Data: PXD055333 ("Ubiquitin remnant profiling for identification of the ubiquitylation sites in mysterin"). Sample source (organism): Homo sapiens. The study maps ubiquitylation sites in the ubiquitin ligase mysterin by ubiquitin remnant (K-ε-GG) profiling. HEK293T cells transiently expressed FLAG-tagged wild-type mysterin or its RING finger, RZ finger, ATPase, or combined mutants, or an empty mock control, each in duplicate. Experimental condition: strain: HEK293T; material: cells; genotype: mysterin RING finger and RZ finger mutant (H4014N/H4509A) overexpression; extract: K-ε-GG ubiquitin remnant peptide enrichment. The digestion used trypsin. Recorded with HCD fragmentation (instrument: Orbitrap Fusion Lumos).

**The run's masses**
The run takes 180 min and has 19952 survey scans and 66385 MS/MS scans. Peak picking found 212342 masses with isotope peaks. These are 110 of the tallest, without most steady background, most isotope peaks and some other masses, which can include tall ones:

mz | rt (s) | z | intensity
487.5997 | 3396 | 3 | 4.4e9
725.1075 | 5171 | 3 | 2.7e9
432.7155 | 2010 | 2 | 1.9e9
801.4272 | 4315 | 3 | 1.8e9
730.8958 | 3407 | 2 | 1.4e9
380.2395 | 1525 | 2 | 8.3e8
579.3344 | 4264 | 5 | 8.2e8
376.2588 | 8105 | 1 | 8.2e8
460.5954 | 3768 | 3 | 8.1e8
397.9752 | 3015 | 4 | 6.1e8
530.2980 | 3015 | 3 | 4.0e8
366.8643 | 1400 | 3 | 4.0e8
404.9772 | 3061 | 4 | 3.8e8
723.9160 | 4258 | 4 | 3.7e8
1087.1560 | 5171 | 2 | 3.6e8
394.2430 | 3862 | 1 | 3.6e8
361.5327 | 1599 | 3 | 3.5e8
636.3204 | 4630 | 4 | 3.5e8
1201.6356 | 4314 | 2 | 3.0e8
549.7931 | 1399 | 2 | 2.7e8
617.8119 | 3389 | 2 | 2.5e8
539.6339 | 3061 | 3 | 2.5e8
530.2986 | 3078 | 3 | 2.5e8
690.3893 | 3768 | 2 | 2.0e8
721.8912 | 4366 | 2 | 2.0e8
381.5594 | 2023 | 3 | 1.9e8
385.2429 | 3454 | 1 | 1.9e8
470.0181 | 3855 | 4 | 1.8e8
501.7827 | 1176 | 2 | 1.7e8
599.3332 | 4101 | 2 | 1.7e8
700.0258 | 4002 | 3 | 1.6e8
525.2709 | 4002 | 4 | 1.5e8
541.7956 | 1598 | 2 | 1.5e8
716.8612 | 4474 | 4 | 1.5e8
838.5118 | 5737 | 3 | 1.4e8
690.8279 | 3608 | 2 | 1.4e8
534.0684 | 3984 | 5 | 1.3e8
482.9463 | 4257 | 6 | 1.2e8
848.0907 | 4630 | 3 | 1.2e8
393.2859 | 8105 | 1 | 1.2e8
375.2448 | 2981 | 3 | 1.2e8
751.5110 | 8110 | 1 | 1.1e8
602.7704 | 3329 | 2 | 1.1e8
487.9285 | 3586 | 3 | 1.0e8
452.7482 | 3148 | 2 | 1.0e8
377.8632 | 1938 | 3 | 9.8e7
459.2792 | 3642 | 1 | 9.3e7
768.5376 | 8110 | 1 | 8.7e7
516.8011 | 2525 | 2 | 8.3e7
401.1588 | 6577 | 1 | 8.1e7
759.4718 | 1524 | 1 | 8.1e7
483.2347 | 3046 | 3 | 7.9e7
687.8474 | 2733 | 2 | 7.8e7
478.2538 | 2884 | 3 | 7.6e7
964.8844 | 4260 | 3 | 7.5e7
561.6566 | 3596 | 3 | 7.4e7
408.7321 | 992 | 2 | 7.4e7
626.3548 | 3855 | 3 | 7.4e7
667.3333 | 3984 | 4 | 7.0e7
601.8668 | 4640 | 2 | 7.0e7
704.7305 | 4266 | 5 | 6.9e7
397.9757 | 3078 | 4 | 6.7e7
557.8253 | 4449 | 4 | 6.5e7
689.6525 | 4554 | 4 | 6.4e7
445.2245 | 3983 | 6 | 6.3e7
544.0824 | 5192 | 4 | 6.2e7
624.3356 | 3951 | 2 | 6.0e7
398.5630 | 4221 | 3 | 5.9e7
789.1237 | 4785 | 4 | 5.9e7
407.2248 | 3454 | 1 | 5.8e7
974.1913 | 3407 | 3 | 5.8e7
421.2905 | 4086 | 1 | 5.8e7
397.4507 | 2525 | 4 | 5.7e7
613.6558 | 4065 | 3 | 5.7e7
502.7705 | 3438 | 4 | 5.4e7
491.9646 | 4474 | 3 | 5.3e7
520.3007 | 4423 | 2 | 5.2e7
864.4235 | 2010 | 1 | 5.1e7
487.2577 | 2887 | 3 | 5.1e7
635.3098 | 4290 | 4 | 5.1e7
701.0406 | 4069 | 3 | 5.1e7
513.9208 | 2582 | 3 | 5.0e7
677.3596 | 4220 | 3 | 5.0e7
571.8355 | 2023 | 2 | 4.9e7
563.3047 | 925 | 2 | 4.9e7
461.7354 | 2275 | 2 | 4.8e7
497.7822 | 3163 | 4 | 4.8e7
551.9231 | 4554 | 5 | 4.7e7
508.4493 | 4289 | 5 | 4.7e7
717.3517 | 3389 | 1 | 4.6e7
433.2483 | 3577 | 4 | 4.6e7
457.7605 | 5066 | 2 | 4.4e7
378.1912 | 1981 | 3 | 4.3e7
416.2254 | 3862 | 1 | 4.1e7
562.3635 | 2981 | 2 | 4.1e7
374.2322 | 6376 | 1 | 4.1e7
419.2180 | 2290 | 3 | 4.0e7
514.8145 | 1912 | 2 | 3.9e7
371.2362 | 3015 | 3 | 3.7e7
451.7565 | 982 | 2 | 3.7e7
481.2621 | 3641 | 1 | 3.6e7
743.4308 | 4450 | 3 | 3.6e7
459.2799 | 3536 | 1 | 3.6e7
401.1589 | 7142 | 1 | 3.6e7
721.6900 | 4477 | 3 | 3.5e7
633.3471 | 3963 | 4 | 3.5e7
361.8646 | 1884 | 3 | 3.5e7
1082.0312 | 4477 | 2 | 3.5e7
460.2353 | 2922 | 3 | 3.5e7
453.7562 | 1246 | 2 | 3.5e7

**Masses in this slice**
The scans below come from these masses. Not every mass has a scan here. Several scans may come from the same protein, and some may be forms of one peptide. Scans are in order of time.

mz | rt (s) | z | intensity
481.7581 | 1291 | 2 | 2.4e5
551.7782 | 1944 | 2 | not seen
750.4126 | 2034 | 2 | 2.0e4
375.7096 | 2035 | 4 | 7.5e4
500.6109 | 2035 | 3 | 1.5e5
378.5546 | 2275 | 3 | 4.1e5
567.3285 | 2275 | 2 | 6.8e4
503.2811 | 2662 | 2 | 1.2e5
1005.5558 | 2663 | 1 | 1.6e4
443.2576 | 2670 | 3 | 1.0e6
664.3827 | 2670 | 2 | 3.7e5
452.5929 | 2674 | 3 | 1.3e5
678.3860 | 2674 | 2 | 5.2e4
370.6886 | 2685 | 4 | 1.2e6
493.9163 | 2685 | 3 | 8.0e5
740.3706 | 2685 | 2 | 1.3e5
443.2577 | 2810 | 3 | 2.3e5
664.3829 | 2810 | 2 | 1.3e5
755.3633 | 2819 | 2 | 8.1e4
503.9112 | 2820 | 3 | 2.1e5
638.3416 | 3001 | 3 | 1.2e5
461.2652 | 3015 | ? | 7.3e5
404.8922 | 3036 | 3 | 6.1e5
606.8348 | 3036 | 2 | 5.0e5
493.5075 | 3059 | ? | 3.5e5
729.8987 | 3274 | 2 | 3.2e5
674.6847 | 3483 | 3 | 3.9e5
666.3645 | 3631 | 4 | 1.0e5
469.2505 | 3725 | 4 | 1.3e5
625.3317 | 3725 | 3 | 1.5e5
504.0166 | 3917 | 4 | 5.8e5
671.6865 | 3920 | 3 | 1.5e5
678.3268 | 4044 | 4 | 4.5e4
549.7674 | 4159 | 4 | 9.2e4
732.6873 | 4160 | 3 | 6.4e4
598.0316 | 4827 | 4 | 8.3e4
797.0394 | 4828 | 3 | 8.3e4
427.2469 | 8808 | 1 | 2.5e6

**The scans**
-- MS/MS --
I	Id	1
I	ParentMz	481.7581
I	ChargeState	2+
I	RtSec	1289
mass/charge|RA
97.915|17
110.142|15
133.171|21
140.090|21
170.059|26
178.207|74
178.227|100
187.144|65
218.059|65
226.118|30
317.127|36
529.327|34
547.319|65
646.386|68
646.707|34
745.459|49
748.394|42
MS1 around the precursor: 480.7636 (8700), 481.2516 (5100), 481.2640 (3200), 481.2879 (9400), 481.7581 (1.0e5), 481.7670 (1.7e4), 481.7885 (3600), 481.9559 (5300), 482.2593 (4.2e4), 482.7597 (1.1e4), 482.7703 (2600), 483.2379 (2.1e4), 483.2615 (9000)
Peak labels:
547.319  y4
646.386  y5 +V
745.459  y6 +V
218.059  b2 +GC[+57.0215]
317.127  b3 +V
Candidate sequences:
  GC[+57.0215]VVGTK[+114.0429]K - tentative
  GC[+57.0215]VVGTKK[+114.0429] - tentative
From: Large ribosomal subunit protein uL3 (RPL3, P39023)

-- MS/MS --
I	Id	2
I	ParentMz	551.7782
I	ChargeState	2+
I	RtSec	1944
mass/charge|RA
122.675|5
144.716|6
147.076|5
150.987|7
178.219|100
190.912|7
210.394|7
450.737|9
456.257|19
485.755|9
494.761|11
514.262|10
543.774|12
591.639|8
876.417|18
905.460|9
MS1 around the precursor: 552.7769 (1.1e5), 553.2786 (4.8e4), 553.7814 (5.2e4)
Peak labels:
147.076  y2 +GA
456.257  b4
485.755  y8-NH3^2
Candidate sequences:
  DRIAK[+114.0429]EEGA - fairly confident
From: Large ribosomal subunit protein uL3 (RPL3, P39023)

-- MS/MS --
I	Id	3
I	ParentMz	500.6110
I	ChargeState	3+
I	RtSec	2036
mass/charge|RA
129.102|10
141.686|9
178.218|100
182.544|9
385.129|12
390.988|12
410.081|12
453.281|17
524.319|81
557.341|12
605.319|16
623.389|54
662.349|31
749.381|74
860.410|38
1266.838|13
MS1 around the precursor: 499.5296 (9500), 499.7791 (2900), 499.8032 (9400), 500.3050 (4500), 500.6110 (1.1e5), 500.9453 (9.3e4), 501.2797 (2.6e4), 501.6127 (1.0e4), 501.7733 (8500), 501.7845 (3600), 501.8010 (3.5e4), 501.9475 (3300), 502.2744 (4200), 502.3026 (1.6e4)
Peak labels:
605.319  y4
662.349  y5 +G
749.381  y6 +S
453.281  b5
524.319  b6 +A
623.389  b7 +V
129.102  y1-H2O
860.410  y7-NH3
Candidate sequences:
  KGPGLAVQSGDK[+114.0429]TK - fairly confident
From: RNA-binding protein 14 (RBM14, Q96PK6)

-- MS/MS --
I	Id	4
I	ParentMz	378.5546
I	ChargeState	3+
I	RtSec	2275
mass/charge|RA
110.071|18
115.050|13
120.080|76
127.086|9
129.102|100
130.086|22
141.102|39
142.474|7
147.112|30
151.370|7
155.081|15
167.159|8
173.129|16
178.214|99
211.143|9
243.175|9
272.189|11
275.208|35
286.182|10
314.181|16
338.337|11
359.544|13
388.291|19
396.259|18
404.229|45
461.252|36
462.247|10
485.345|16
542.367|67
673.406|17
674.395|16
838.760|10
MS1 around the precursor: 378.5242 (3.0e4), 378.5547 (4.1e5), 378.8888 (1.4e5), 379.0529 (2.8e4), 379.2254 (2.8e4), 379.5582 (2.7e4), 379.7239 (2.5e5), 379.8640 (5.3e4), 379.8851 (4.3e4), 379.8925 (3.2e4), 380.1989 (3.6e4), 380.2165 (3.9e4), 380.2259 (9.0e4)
Peak labels:
147.112  y1 +K
275.208  y2 +K
388.291  y3 +L
485.345  y4 +P
243.175  y4^2
542.367  y5 +G
673.406  y6 +M
314.181  b2 +K[+114.0429]A
461.252  b3 +F
129.102  y1-H2O
130.086  y1-NH3
286.182  a2
127.086  int GP-CO
155.081  int GP
211.143  int PL
396.259  int GPLK
120.080  immonium F
Candidate sequences:
  K[+114.0429]AFMGPLKK - confident
From: Large ribosomal subunit protein uL3 (RPL3, P39023)

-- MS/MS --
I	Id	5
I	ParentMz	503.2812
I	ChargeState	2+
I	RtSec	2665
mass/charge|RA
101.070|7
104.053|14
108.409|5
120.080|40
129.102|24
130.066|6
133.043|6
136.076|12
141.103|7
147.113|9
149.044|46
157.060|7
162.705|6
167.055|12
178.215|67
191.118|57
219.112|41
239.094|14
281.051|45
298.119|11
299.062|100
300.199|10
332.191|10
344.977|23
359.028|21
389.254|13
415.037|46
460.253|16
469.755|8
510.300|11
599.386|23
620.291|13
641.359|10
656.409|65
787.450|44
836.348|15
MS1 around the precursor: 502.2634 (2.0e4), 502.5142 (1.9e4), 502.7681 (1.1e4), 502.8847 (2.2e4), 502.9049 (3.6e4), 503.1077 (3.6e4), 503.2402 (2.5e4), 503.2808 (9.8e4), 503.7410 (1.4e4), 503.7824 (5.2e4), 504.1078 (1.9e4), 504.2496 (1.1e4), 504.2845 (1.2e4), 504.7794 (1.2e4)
Peak labels:
147.113  y1 +K
389.254  y2 +K[+114.0429]
599.386  y4 +PL
300.199  y4^2
656.409  y5 +G
787.450  y6 +M
219.112  b2 +AF
129.102  y1-H2O
191.118  a2
510.300  int GPLK[+114.0429]
104.053  immonium M
120.080  immonium F
Candidate sequences:
  AFMGPLK[+114.0429]K - confident
From: Large ribosomal subunit protein uL3 (RPL3, P39023)

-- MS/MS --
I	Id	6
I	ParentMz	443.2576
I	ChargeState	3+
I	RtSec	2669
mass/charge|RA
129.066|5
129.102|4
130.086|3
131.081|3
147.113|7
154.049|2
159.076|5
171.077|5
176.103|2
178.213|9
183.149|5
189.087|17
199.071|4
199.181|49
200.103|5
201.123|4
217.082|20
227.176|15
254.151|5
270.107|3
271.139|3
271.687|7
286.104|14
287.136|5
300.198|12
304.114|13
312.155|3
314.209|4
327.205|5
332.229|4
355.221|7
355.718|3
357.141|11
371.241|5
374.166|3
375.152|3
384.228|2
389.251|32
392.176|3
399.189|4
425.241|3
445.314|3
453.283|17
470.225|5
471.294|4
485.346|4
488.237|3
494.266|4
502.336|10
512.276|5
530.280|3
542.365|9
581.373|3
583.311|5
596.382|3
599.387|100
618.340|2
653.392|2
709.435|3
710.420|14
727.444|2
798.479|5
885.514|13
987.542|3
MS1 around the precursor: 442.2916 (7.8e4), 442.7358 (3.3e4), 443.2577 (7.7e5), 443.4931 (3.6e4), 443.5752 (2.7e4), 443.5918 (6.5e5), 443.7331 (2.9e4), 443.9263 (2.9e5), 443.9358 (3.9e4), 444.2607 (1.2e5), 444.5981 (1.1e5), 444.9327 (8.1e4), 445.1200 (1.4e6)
Peak labels:
147.113  y1 +K
389.251  y2 +K[+114.0429]
502.336  y3 +L
599.387  y4 +P
300.198  y4^2
727.444  y5 +Q
798.479  y6 +A
885.514  y7 +S
227.176  b2 +LL
314.209  b3 +S
530.280  b5 +ES
129.102  y1-H2O
130.086  y1-NH3
371.241  y2-H2O
581.373  y4-H2O
710.420  y5-NH3
355.718  y5-NH3^2
425.241  b4-H2O
512.276  b5-H2O
583.311  b6-H2O
199.181  a2
131.081  int SA-CO
159.076  int SA
189.087  int SE-CO
199.071  int SE-H2O
200.103  int AQ
201.123  int LS
217.082  int SE
286.104  int SES-H2O
287.136  int SAQ
304.114  int SES
375.152  int SESA
453.283  int PLK[+114.0429]
Candidate sequences:
  LLSESAQPLK[+114.0429]K - confident
From: Thioredoxin-related transmembrane protein 1 (TMX1, Q9H3N1)

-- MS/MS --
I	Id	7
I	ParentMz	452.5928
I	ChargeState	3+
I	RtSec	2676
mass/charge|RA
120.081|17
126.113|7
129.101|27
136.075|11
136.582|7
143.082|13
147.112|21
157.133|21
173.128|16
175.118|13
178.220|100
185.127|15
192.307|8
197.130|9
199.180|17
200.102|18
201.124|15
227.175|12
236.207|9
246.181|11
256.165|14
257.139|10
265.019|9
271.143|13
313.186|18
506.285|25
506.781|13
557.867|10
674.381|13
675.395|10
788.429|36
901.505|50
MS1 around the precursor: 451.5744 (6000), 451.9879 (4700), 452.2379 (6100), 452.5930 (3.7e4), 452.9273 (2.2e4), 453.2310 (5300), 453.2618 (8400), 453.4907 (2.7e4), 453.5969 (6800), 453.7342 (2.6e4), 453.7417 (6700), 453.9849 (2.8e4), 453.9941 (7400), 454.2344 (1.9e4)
Peak labels:
147.112  y1 +K
246.181  y2 +V
674.381  y5 +GK[+114.0429]E
788.429  y6 +N
901.505  y7 +L
143.082  b2 +AA
256.165  b3 +I
129.101  y1-H2O
506.285  y8-H2O^2
506.781  y8-NH3^2
313.186  int IAQ
Candidate sequences:
  AAIAQLNGK[+114.0429]EVK - confident
From: RNA-binding protein 14 (RBM14, Q96PK6)

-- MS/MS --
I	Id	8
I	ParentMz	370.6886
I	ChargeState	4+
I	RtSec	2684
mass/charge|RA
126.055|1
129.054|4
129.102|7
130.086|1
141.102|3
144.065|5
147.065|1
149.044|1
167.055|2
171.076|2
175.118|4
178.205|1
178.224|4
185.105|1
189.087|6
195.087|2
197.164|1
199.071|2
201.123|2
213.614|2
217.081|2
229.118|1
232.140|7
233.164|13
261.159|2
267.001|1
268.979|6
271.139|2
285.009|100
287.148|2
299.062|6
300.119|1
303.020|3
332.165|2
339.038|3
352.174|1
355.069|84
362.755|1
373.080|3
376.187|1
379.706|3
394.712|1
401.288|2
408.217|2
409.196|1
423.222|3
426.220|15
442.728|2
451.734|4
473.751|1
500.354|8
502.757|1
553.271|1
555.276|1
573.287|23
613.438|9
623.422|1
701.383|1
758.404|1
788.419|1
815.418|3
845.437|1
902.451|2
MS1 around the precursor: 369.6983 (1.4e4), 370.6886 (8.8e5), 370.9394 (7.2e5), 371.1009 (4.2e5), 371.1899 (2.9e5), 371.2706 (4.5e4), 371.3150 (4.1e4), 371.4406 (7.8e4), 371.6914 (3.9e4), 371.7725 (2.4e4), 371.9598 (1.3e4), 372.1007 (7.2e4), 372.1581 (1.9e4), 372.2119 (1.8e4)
Peak labels:
175.118  y1 +R
232.140  y2 +G
185.105  y3^2 +H
426.220  y4 +G
213.614  y4^2
573.287  y5 +F
287.148  y5^2
815.418  y6 +K[+114.0429]
408.217  y6^2
902.451  y7 +S
451.734  y7^2
261.159  b2 +FI
376.187  b3 +D
352.174  y3-NH3
409.196  y4-NH3
442.728  y7-H2O^2
233.164  a2
Candidate sequences:
  FIDTTSK[+114.0429]FGHGR - confident
From: Large ribosomal subunit protein uL3 (RPL3, P39023) (or a close relative)

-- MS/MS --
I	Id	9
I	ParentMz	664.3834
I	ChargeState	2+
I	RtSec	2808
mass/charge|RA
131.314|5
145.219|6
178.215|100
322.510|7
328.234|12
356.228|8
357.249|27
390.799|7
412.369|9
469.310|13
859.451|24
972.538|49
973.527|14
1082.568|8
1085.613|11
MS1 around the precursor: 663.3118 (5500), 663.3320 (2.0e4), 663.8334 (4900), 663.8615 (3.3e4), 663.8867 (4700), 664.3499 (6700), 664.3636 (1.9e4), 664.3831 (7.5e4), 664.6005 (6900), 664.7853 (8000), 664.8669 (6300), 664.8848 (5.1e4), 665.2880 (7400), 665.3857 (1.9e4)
Peak labels:
357.249  y3 +PLK
859.451  y8
972.538  y9 +L
1085.613  y10 +L
356.228  b2 +K[+114.0429]L
469.310  b3 +L
328.234  a2
Candidate sequences:
  K[+114.0429]LLSESAQPLK - fairly confident
From: Thioredoxin-related transmembrane protein 1 (TMX1, Q9H3N1)

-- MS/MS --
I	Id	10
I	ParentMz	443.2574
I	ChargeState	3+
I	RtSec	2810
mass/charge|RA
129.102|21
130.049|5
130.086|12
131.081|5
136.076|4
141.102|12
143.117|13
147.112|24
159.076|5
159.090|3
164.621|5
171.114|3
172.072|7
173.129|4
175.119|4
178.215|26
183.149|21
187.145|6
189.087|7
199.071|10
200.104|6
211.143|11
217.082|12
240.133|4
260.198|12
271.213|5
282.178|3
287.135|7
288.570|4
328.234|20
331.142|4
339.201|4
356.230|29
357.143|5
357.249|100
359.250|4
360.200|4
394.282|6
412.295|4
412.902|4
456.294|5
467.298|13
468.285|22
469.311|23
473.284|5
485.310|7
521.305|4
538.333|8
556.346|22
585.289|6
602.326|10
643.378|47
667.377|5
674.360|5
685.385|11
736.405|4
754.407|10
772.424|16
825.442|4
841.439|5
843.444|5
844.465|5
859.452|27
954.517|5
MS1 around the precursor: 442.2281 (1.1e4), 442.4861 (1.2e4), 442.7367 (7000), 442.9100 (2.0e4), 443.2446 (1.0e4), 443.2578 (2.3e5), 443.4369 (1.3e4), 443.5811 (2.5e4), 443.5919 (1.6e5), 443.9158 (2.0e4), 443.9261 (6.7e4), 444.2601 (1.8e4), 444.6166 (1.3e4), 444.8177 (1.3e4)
Same neutral mass as scan 9, in a different charge state and at about the same time. The peaks in common include scan 9's b2, b3, y3 and y8.
Peak labels:
147.112  y1 +K
260.198  y2 +L
357.249  y3 +P
485.310  y4 +Q
643.378  y6 +SA
859.452  y8 +SE
356.230  b2 +K[+114.0429]L
469.311  b3 +L
556.346  b4 +S
685.385  b5 +E
772.424  b6 +S
843.444  b7 +A
129.102  y1-H2O
130.086  y1-NH3
467.298  y4-H2O
468.285  y4-NH3
841.439  y8-H2O
954.517  y9-H2O
339.201  b2-NH3
538.333  b4-H2O
667.377  b5-H2O
754.407  b6-H2O
825.442  b7-H2O
328.234  a2
131.081  int SA-CO
159.076  int SA
183.149  int PL-CO
189.087  int SE-CO
199.071  int SE-H2O
200.104  int AQ
211.143  int PL
217.082  int SE
287.135  int SAQ
Candidate sequences:
  K[+114.0429]LLSESAQPLK - confident
From: Thioredoxin-related transmembrane protein 1 (TMX1, Q9H3N1)

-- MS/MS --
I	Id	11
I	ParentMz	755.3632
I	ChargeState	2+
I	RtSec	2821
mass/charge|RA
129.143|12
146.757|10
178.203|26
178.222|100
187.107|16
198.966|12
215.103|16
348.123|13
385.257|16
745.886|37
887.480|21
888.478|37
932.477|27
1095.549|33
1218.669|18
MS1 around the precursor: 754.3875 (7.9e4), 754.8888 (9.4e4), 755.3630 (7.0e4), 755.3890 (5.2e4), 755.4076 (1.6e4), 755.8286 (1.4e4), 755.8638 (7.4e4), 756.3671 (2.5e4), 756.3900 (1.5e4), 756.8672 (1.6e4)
Peak labels:
932.477  y7
1095.549  y8 +Y
215.103  b2 +DV
187.107  a2
Candidate sequences:
  DVAEYSEAK[+114.0429]EVR - fairly confident
From: Solute carrier family 26 member 6 (SLC26A6, Q9BXS9)

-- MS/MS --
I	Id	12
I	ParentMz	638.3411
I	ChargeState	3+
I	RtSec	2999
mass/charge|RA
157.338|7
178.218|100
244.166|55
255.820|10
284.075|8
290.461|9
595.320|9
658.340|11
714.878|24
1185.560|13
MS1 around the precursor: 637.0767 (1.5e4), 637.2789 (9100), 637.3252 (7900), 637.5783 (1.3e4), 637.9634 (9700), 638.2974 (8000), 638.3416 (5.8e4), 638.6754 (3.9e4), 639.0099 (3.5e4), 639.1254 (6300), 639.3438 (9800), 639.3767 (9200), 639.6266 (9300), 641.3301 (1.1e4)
Peak labels:
244.166  y2 +PK
658.340  y12^2
714.878  y13^2 +L
Candidate sequences:
  [+42.0106]-SLK[+114.0429]LQASNVTNKNDPK - tentative
From: RNA-binding protein Raly (RALY, Q9UKM9), if the peptide is right

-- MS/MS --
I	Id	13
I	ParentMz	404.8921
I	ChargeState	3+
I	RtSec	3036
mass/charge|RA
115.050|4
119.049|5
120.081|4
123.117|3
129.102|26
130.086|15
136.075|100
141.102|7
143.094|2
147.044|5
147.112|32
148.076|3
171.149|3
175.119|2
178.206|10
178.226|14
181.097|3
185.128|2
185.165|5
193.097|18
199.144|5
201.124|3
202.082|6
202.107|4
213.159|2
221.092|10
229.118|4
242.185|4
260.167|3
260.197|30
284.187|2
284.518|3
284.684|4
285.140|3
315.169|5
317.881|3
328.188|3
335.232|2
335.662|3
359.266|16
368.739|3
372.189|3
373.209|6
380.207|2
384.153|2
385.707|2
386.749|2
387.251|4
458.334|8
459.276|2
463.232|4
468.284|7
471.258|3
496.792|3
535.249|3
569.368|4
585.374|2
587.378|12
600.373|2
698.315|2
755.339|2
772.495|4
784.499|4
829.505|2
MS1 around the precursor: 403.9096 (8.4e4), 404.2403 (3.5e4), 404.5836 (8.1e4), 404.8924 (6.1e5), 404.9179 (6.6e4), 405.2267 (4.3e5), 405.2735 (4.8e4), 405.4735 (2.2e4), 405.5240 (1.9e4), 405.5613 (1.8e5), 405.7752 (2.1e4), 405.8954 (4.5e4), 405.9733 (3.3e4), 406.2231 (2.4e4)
Peak labels:
147.112  y1 +K
260.197  y2 +L
359.266  y3 +V
458.334  y4 +V
587.378  y5 +E
829.505  y6 +K[+114.0429]
496.792  y7^2 +Y
221.092  b2 +YG
384.153  b3 +Y
755.339  b5 +K[+114.0429]E
129.102  y1-H2O
130.086  y1-NH3
242.185  y2-H2O
569.368  y5-H2O
193.097  a2
171.149  int VV-CO
185.165  int VL-CO
199.144  int VV
201.124  int EV-CO
213.159  int VL
229.118  int EV
328.188  int EVV
372.189  int K[+114.0429]E
463.232  int GYK[+114.0429]
471.258  int K[+114.0429]EV
535.249  int YK[+114.0429]E
136.075  immonium Y
Candidate sequences:
  YGYK[+114.0429]EVVLK - confident
From: RING finger protein 122 (RNF122, Q9H9V4)

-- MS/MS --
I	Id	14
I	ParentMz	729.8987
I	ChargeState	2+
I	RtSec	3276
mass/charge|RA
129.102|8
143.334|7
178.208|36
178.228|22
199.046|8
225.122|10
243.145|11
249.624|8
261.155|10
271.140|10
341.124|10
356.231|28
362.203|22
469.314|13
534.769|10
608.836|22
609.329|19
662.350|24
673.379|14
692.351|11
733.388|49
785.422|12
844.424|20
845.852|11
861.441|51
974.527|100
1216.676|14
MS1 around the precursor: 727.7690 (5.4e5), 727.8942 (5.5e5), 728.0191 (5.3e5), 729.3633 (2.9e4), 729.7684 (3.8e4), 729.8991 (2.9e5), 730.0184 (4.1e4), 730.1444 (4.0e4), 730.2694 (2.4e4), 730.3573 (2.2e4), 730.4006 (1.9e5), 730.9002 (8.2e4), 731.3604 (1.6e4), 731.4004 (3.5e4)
Peak labels:
261.155  y2 +NK
362.203  y3 +T
662.350  y6 +SNV
733.388  y7 +A
861.441  y8 +Q
974.527  y9 +L
1216.676  y10 +K[+114.0429]
608.836  y10^2
129.102  y1-H2O
243.145  y2-H2O
844.424  y8-NH3
225.122  b2-H2O
356.231  int LK[+114.0429]
469.314  int LK[+114.0429]L
Candidate sequences:
  [+42.0106]-SLK[+114.0429]LQASNVTNK - confident
From: RNA-binding protein Raly (RALY, Q9UKM9)

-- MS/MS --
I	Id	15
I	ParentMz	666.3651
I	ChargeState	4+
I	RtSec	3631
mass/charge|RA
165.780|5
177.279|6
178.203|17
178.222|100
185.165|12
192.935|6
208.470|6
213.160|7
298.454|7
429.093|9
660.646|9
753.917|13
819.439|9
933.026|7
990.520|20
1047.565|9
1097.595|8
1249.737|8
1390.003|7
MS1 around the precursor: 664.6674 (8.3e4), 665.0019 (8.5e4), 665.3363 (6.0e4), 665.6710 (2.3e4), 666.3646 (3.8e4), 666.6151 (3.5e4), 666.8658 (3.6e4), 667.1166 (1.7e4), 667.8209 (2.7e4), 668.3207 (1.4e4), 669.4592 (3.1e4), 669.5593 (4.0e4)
Peak labels:
1249.737  y10
753.917  y13^2 +AGE
819.439  y14^2 +M
990.520  y17^2 +DIN
1097.595  y19^2 +TL
213.160  b2 +VL
185.165  a2
Candidate sequences:
  VLAGQTLDINMAGEPKPDRPK[+114.0429]GLK - tentative
  VLAGQTLDINMAGEPK[+114.0429]PDRPKGLK - doubtful
From: RNA-binding protein Raly (RALY, Q9UKM9)

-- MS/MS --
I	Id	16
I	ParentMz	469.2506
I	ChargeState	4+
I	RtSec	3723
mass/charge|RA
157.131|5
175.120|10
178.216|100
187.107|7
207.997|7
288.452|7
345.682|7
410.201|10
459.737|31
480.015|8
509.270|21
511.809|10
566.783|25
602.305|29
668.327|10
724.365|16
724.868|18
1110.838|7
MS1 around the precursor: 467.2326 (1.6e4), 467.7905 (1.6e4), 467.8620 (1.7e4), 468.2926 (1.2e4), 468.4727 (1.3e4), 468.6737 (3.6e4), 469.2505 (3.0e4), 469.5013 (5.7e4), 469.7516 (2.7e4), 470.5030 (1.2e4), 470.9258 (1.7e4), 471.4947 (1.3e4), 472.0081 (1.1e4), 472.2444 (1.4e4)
Peak labels:
175.120  y1 +R
345.682  y5^2
410.201  y6^2 +E
459.737  y7^2 +V
509.270  y8^2 +V
566.783  y9^2 +D
602.305  y10^2 +A
724.365  y12^2 +LM
157.131  a2
724.868  y12^2 iso1
Candidate sequences:
  IAK[+114.0429]LMADVVEEETRR - confident
From: mRNA-decapping enzyme 1A (DCP1A, Q9NPI6)

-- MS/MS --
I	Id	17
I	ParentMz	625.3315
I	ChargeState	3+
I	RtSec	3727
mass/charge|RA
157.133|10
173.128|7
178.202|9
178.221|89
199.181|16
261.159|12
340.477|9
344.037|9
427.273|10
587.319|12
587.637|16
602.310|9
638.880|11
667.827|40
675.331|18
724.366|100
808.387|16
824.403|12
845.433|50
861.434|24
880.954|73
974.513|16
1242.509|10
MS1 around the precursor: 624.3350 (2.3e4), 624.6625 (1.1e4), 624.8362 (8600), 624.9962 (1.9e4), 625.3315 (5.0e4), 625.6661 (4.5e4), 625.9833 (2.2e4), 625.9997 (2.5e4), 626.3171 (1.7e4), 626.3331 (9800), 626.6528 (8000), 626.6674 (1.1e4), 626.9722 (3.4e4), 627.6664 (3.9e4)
Peak labels:
602.310  y10^2
667.827  y11^2 +M
724.366  y12^2 +L
845.433  y13^2 +K[+114.0429]
880.954  y14^2 +A
587.637  y14^3
427.273  b3 +IAK[+114.0429]
157.133  a2
Candidate sequences:
  IAK[+114.0429]LMADVVEEETRR - fairly confident
From: mRNA-decapping enzyme 1A (DCP1A, Q9NPI6)

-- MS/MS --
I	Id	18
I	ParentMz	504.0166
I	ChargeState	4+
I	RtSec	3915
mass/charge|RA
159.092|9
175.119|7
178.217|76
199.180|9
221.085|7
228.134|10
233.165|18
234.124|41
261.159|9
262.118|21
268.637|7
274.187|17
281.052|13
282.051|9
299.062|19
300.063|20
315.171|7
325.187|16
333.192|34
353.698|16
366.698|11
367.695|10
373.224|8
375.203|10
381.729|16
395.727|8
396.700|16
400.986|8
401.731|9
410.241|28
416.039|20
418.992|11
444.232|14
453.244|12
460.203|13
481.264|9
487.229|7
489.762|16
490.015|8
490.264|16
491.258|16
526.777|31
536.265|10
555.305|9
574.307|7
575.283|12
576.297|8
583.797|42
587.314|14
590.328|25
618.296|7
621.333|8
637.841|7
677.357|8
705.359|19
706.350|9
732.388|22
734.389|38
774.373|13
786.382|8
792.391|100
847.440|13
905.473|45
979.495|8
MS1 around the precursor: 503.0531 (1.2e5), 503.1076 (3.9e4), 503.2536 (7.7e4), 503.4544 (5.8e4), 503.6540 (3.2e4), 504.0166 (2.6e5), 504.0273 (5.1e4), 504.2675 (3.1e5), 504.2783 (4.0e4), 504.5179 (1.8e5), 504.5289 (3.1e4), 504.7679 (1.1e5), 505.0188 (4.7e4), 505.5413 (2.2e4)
Peak labels:
333.192  y2 +WK
590.328  y4 +KE
705.359  y5 +D
792.391  y6 +S
396.700  y6^2
905.473  y7 +I
453.244  y7^2
526.777  y8^2 +F
583.797  y9^2 +N
587.314  b4
734.389  b5 +F
367.695  b5^2
481.264  b7^2 +IN
444.232  y3-H2O
774.373  y6-H2O
575.283  y9-NH3^2
228.134  b3-NH3^2
233.165  int FI-CO
234.124  int NF-CO
261.159  int FI
262.118  int NF
375.203  int FIN
460.203  int SDKE
159.092  immonium W
Candidate sequences:
  TK[+114.0429]KDFINFISDKEWK - tentative
  TKK[+114.0429]DFINFISDKEWK - tentative
From: Thioredoxin-related transmembrane protein 1 (TMX1, Q9H3N1)

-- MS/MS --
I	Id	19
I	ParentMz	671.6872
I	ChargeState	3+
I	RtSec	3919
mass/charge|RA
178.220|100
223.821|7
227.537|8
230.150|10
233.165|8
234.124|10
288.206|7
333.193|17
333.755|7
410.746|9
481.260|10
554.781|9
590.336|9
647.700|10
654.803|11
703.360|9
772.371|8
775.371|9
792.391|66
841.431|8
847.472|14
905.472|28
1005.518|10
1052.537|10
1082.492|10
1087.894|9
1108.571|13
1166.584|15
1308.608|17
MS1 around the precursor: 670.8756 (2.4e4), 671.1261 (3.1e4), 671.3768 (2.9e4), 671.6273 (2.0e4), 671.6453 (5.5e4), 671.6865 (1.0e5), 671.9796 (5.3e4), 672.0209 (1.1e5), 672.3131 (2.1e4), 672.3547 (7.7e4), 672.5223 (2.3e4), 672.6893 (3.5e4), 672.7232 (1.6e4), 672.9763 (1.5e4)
Peak labels:
333.193  y2 +WK
590.336  y4 +KE
792.391  y6 +SD
905.472  y7 +I
1052.537  y8 +F
1166.584  y9 +N
230.150  b2 +TK
847.472  b6
481.260  b7^2 +N
1108.571  b8 +F
775.371  y6-NH3
703.360  b11-H2O^2
Candidate sequences:
  TKK[+114.0429]DFINFISDKEWK - fairly confident
  TK[+114.0429]KDFINFISDKEWK - doubtful
From: Thioredoxin-related transmembrane protein 1 (TMX1, Q9H3N1)

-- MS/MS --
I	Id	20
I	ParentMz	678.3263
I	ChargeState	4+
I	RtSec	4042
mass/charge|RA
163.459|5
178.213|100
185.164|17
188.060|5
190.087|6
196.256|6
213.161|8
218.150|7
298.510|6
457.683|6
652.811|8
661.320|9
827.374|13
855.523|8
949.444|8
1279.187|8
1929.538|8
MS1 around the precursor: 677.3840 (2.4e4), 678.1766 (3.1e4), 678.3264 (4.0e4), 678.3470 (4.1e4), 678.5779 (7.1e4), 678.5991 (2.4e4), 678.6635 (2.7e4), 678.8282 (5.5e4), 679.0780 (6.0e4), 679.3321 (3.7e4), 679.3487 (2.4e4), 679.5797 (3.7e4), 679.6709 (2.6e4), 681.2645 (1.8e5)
Peak labels:
218.150  y2 +AK
652.811  y11^2
827.374  y14^2 +DYA
213.161  b2 +VI
185.164  a2
Candidate sequences:
  VIEC[+57.0215]DVVK[+114.0429]DYAFVHMEKEADAK - tentative
From: RNA-binding protein 14 (RBM14, Q96PK6), if the peptide is right

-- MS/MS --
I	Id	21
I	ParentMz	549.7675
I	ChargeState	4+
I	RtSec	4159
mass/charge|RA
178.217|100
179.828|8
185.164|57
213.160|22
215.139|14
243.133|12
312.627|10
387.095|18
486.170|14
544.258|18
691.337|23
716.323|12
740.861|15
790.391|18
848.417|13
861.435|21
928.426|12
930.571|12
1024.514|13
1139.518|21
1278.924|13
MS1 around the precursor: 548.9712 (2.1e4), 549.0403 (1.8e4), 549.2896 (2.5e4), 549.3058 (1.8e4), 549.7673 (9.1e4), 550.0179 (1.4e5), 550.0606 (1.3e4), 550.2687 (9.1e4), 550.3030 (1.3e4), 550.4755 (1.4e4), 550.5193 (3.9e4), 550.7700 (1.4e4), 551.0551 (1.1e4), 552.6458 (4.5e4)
Peak labels:
544.258  y4
790.391  y6 +FV
861.435  y7 +A
1139.518  y9 +DY
691.337  y10^2 +K[+114.0429]
740.861  y11^2 +V
213.160  b2 +VI
716.323  b6
185.164  a2
215.139  int IE-CO
243.133  int IE
Candidate sequences:
  VIEC[+57.0215]DVVK[+114.0429]DYAFVHMEK - fairly confident
From: RNA-binding protein 14 (RBM14, Q96PK6)

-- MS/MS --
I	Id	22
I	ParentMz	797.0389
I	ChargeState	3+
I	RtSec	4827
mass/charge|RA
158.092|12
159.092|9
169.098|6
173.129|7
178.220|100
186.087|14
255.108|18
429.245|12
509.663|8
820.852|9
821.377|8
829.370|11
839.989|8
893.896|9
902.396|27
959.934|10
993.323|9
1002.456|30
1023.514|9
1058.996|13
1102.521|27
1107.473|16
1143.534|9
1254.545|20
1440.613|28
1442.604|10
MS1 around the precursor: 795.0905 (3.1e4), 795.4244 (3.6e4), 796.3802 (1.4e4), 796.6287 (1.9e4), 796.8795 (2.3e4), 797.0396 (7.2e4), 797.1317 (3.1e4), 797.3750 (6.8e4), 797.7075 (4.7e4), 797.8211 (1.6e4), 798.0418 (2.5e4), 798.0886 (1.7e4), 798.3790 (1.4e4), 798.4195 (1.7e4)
Peak labels:
829.370  y6
1107.473  y8 +YD
1254.545  y9 +F
1440.613  y10 +W
820.852  y12^2 +SI
902.396  y13^2 +Y
1002.456  y15^2 +SI
1058.996  y16^2 +L
1102.521  y17^2 +S
186.087  b2 +NA
893.896  y13-NH3^2
255.108  b3-H2O
158.092  a2
159.092  immonium W
Candidate sequences:
  NASLSIYSIWFYDKNDC[+57.0215]HR - confident
From: mRNA-decapping enzyme 1A (DCP1A, Q9NPI6)

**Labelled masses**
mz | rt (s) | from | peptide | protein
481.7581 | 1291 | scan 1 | GC[+57.0215]VVGTK[+114.0429]K (site uncertain) | RPL3
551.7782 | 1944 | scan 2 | DRIAK[+114.0429]EEGA | RPL3
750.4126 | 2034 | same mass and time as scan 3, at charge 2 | KGPGLAVQSGDK[+114.0429]TK | RBM14
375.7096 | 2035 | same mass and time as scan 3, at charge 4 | KGPGLAVQSGDK[+114.0429]TK | RBM14
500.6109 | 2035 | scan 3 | KGPGLAVQSGDK[+114.0429]TK | RBM14
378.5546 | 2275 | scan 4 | K[+114.0429]AFMGPLKK | RPL3
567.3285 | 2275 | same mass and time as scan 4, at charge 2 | K[+114.0429]AFMGPLKK | RPL3
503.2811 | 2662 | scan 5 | AFMGPLK[+114.0429]K | RPL3
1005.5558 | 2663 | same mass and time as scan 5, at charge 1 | AFMGPLK[+114.0429]K | RPL3
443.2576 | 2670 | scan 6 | LLSESAQPLK[+114.0429]K | TMX1
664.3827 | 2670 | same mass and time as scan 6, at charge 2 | LLSESAQPLK[+114.0429]K | TMX1
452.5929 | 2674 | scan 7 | AAIAQLNGK[+114.0429]EVK | RBM14
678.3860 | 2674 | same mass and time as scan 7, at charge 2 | AAIAQLNGK[+114.0429]EVK | RBM14
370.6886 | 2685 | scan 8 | FIDTTSK[+114.0429]FGHGR | RPL3 (or a close relative)
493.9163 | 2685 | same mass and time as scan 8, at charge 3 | FIDTTSK[+114.0429]FGHGR | RPL3 (or a close relative)
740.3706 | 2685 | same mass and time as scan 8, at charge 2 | FIDTTSK[+114.0429]FGHGR | RPL3 (or a close relative)
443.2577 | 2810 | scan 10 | K[+114.0429]LLSESAQPLK | TMX1
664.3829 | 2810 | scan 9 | K[+114.0429]LLSESAQPLK | TMX1
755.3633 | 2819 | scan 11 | DVAEYSEAK[+114.0429]EVR | SLC26A6
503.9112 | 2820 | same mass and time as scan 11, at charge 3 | DVAEYSEAK[+114.0429]EVR | SLC26A6
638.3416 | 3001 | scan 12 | [+42.0106]-SLK[+114.0429]LQASNVTNKNDPK (uncertain) | RALY, if the peptide is right
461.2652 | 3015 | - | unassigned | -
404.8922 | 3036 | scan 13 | YGYK[+114.0429]EVVLK | RNF122
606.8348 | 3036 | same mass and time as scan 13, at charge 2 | YGYK[+114.0429]EVVLK | RNF122
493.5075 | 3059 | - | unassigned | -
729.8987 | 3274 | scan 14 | [+42.0106]-SLK[+114.0429]LQASNVTNK | RALY
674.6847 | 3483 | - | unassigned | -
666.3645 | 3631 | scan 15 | VLAGQTLDINMAGEPKPDRPK[+114.0429]GLK (site uncertain) | RALY
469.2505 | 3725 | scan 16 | IAK[+114.0429]LMADVVEEETRR | DCP1A
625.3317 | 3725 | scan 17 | IAK[+114.0429]LMADVVEEETRR | DCP1A
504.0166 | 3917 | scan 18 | TK[+114.0429]KDFINFISDKEWK (site uncertain) | TMX1
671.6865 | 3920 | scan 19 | TKK[+114.0429]DFINFISDKEWK (site uncertain) | TMX1
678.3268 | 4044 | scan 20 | VIEC[+57.0215]DVVK[+114.0429]DYAFVHMEKEADAK (uncertain) | RBM14, if the peptide is right
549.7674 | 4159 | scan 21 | VIEC[+57.0215]DVVK[+114.0429]DYAFVHMEK | RBM14
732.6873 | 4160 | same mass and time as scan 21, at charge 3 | VIEC[+57.0215]DVVK[+114.0429]DYAFVHMEK | RBM14
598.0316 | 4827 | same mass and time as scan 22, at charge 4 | NASLSIYSIWFYDKNDC[+57.0215]HR | DCP1A
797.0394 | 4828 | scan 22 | NASLSIYSIWFYDKNDC[+57.0215]HR | DCP1A
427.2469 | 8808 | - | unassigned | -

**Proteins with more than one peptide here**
- Scans 1, 2, 4, 5 and 8: 5 peptides of Large ribosomal subunit protein uL3 (RPL3, P39023). These scans cover residues 335-342, 367-378 and 386-403 of its 403 residues. 1 of the peptides could also come from a close relative.
- Scans 3, 7 and 21: 3 peptides of RNA-binding protein 14 (RBM14, Q96PK6). These scans cover residues 105-121, 127-138 and 153-166 of its 669 residues. Scan 20 may belong here too.
- Scans 6, 9, 10, 18 and 19: 3 peptides of Thioredoxin-related transmembrane protein 1 (TMX1, Q9H3N1). These scans cover residues 119-133 and 223-234 of its 280 residues.
- Scans 14 and 15: 2 peptides of RNA-binding protein Raly (RALY, Q9UKM9). These scans cover residues 2-13 and 79-102 of its 306 residues. Scan 12 may belong here too.
- Scans 16, 17 and 22: 2 peptides of mRNA-decapping enzyme 1A (DCP1A, Q9NPI6). These scans cover residues 99-132 of its 582 residues.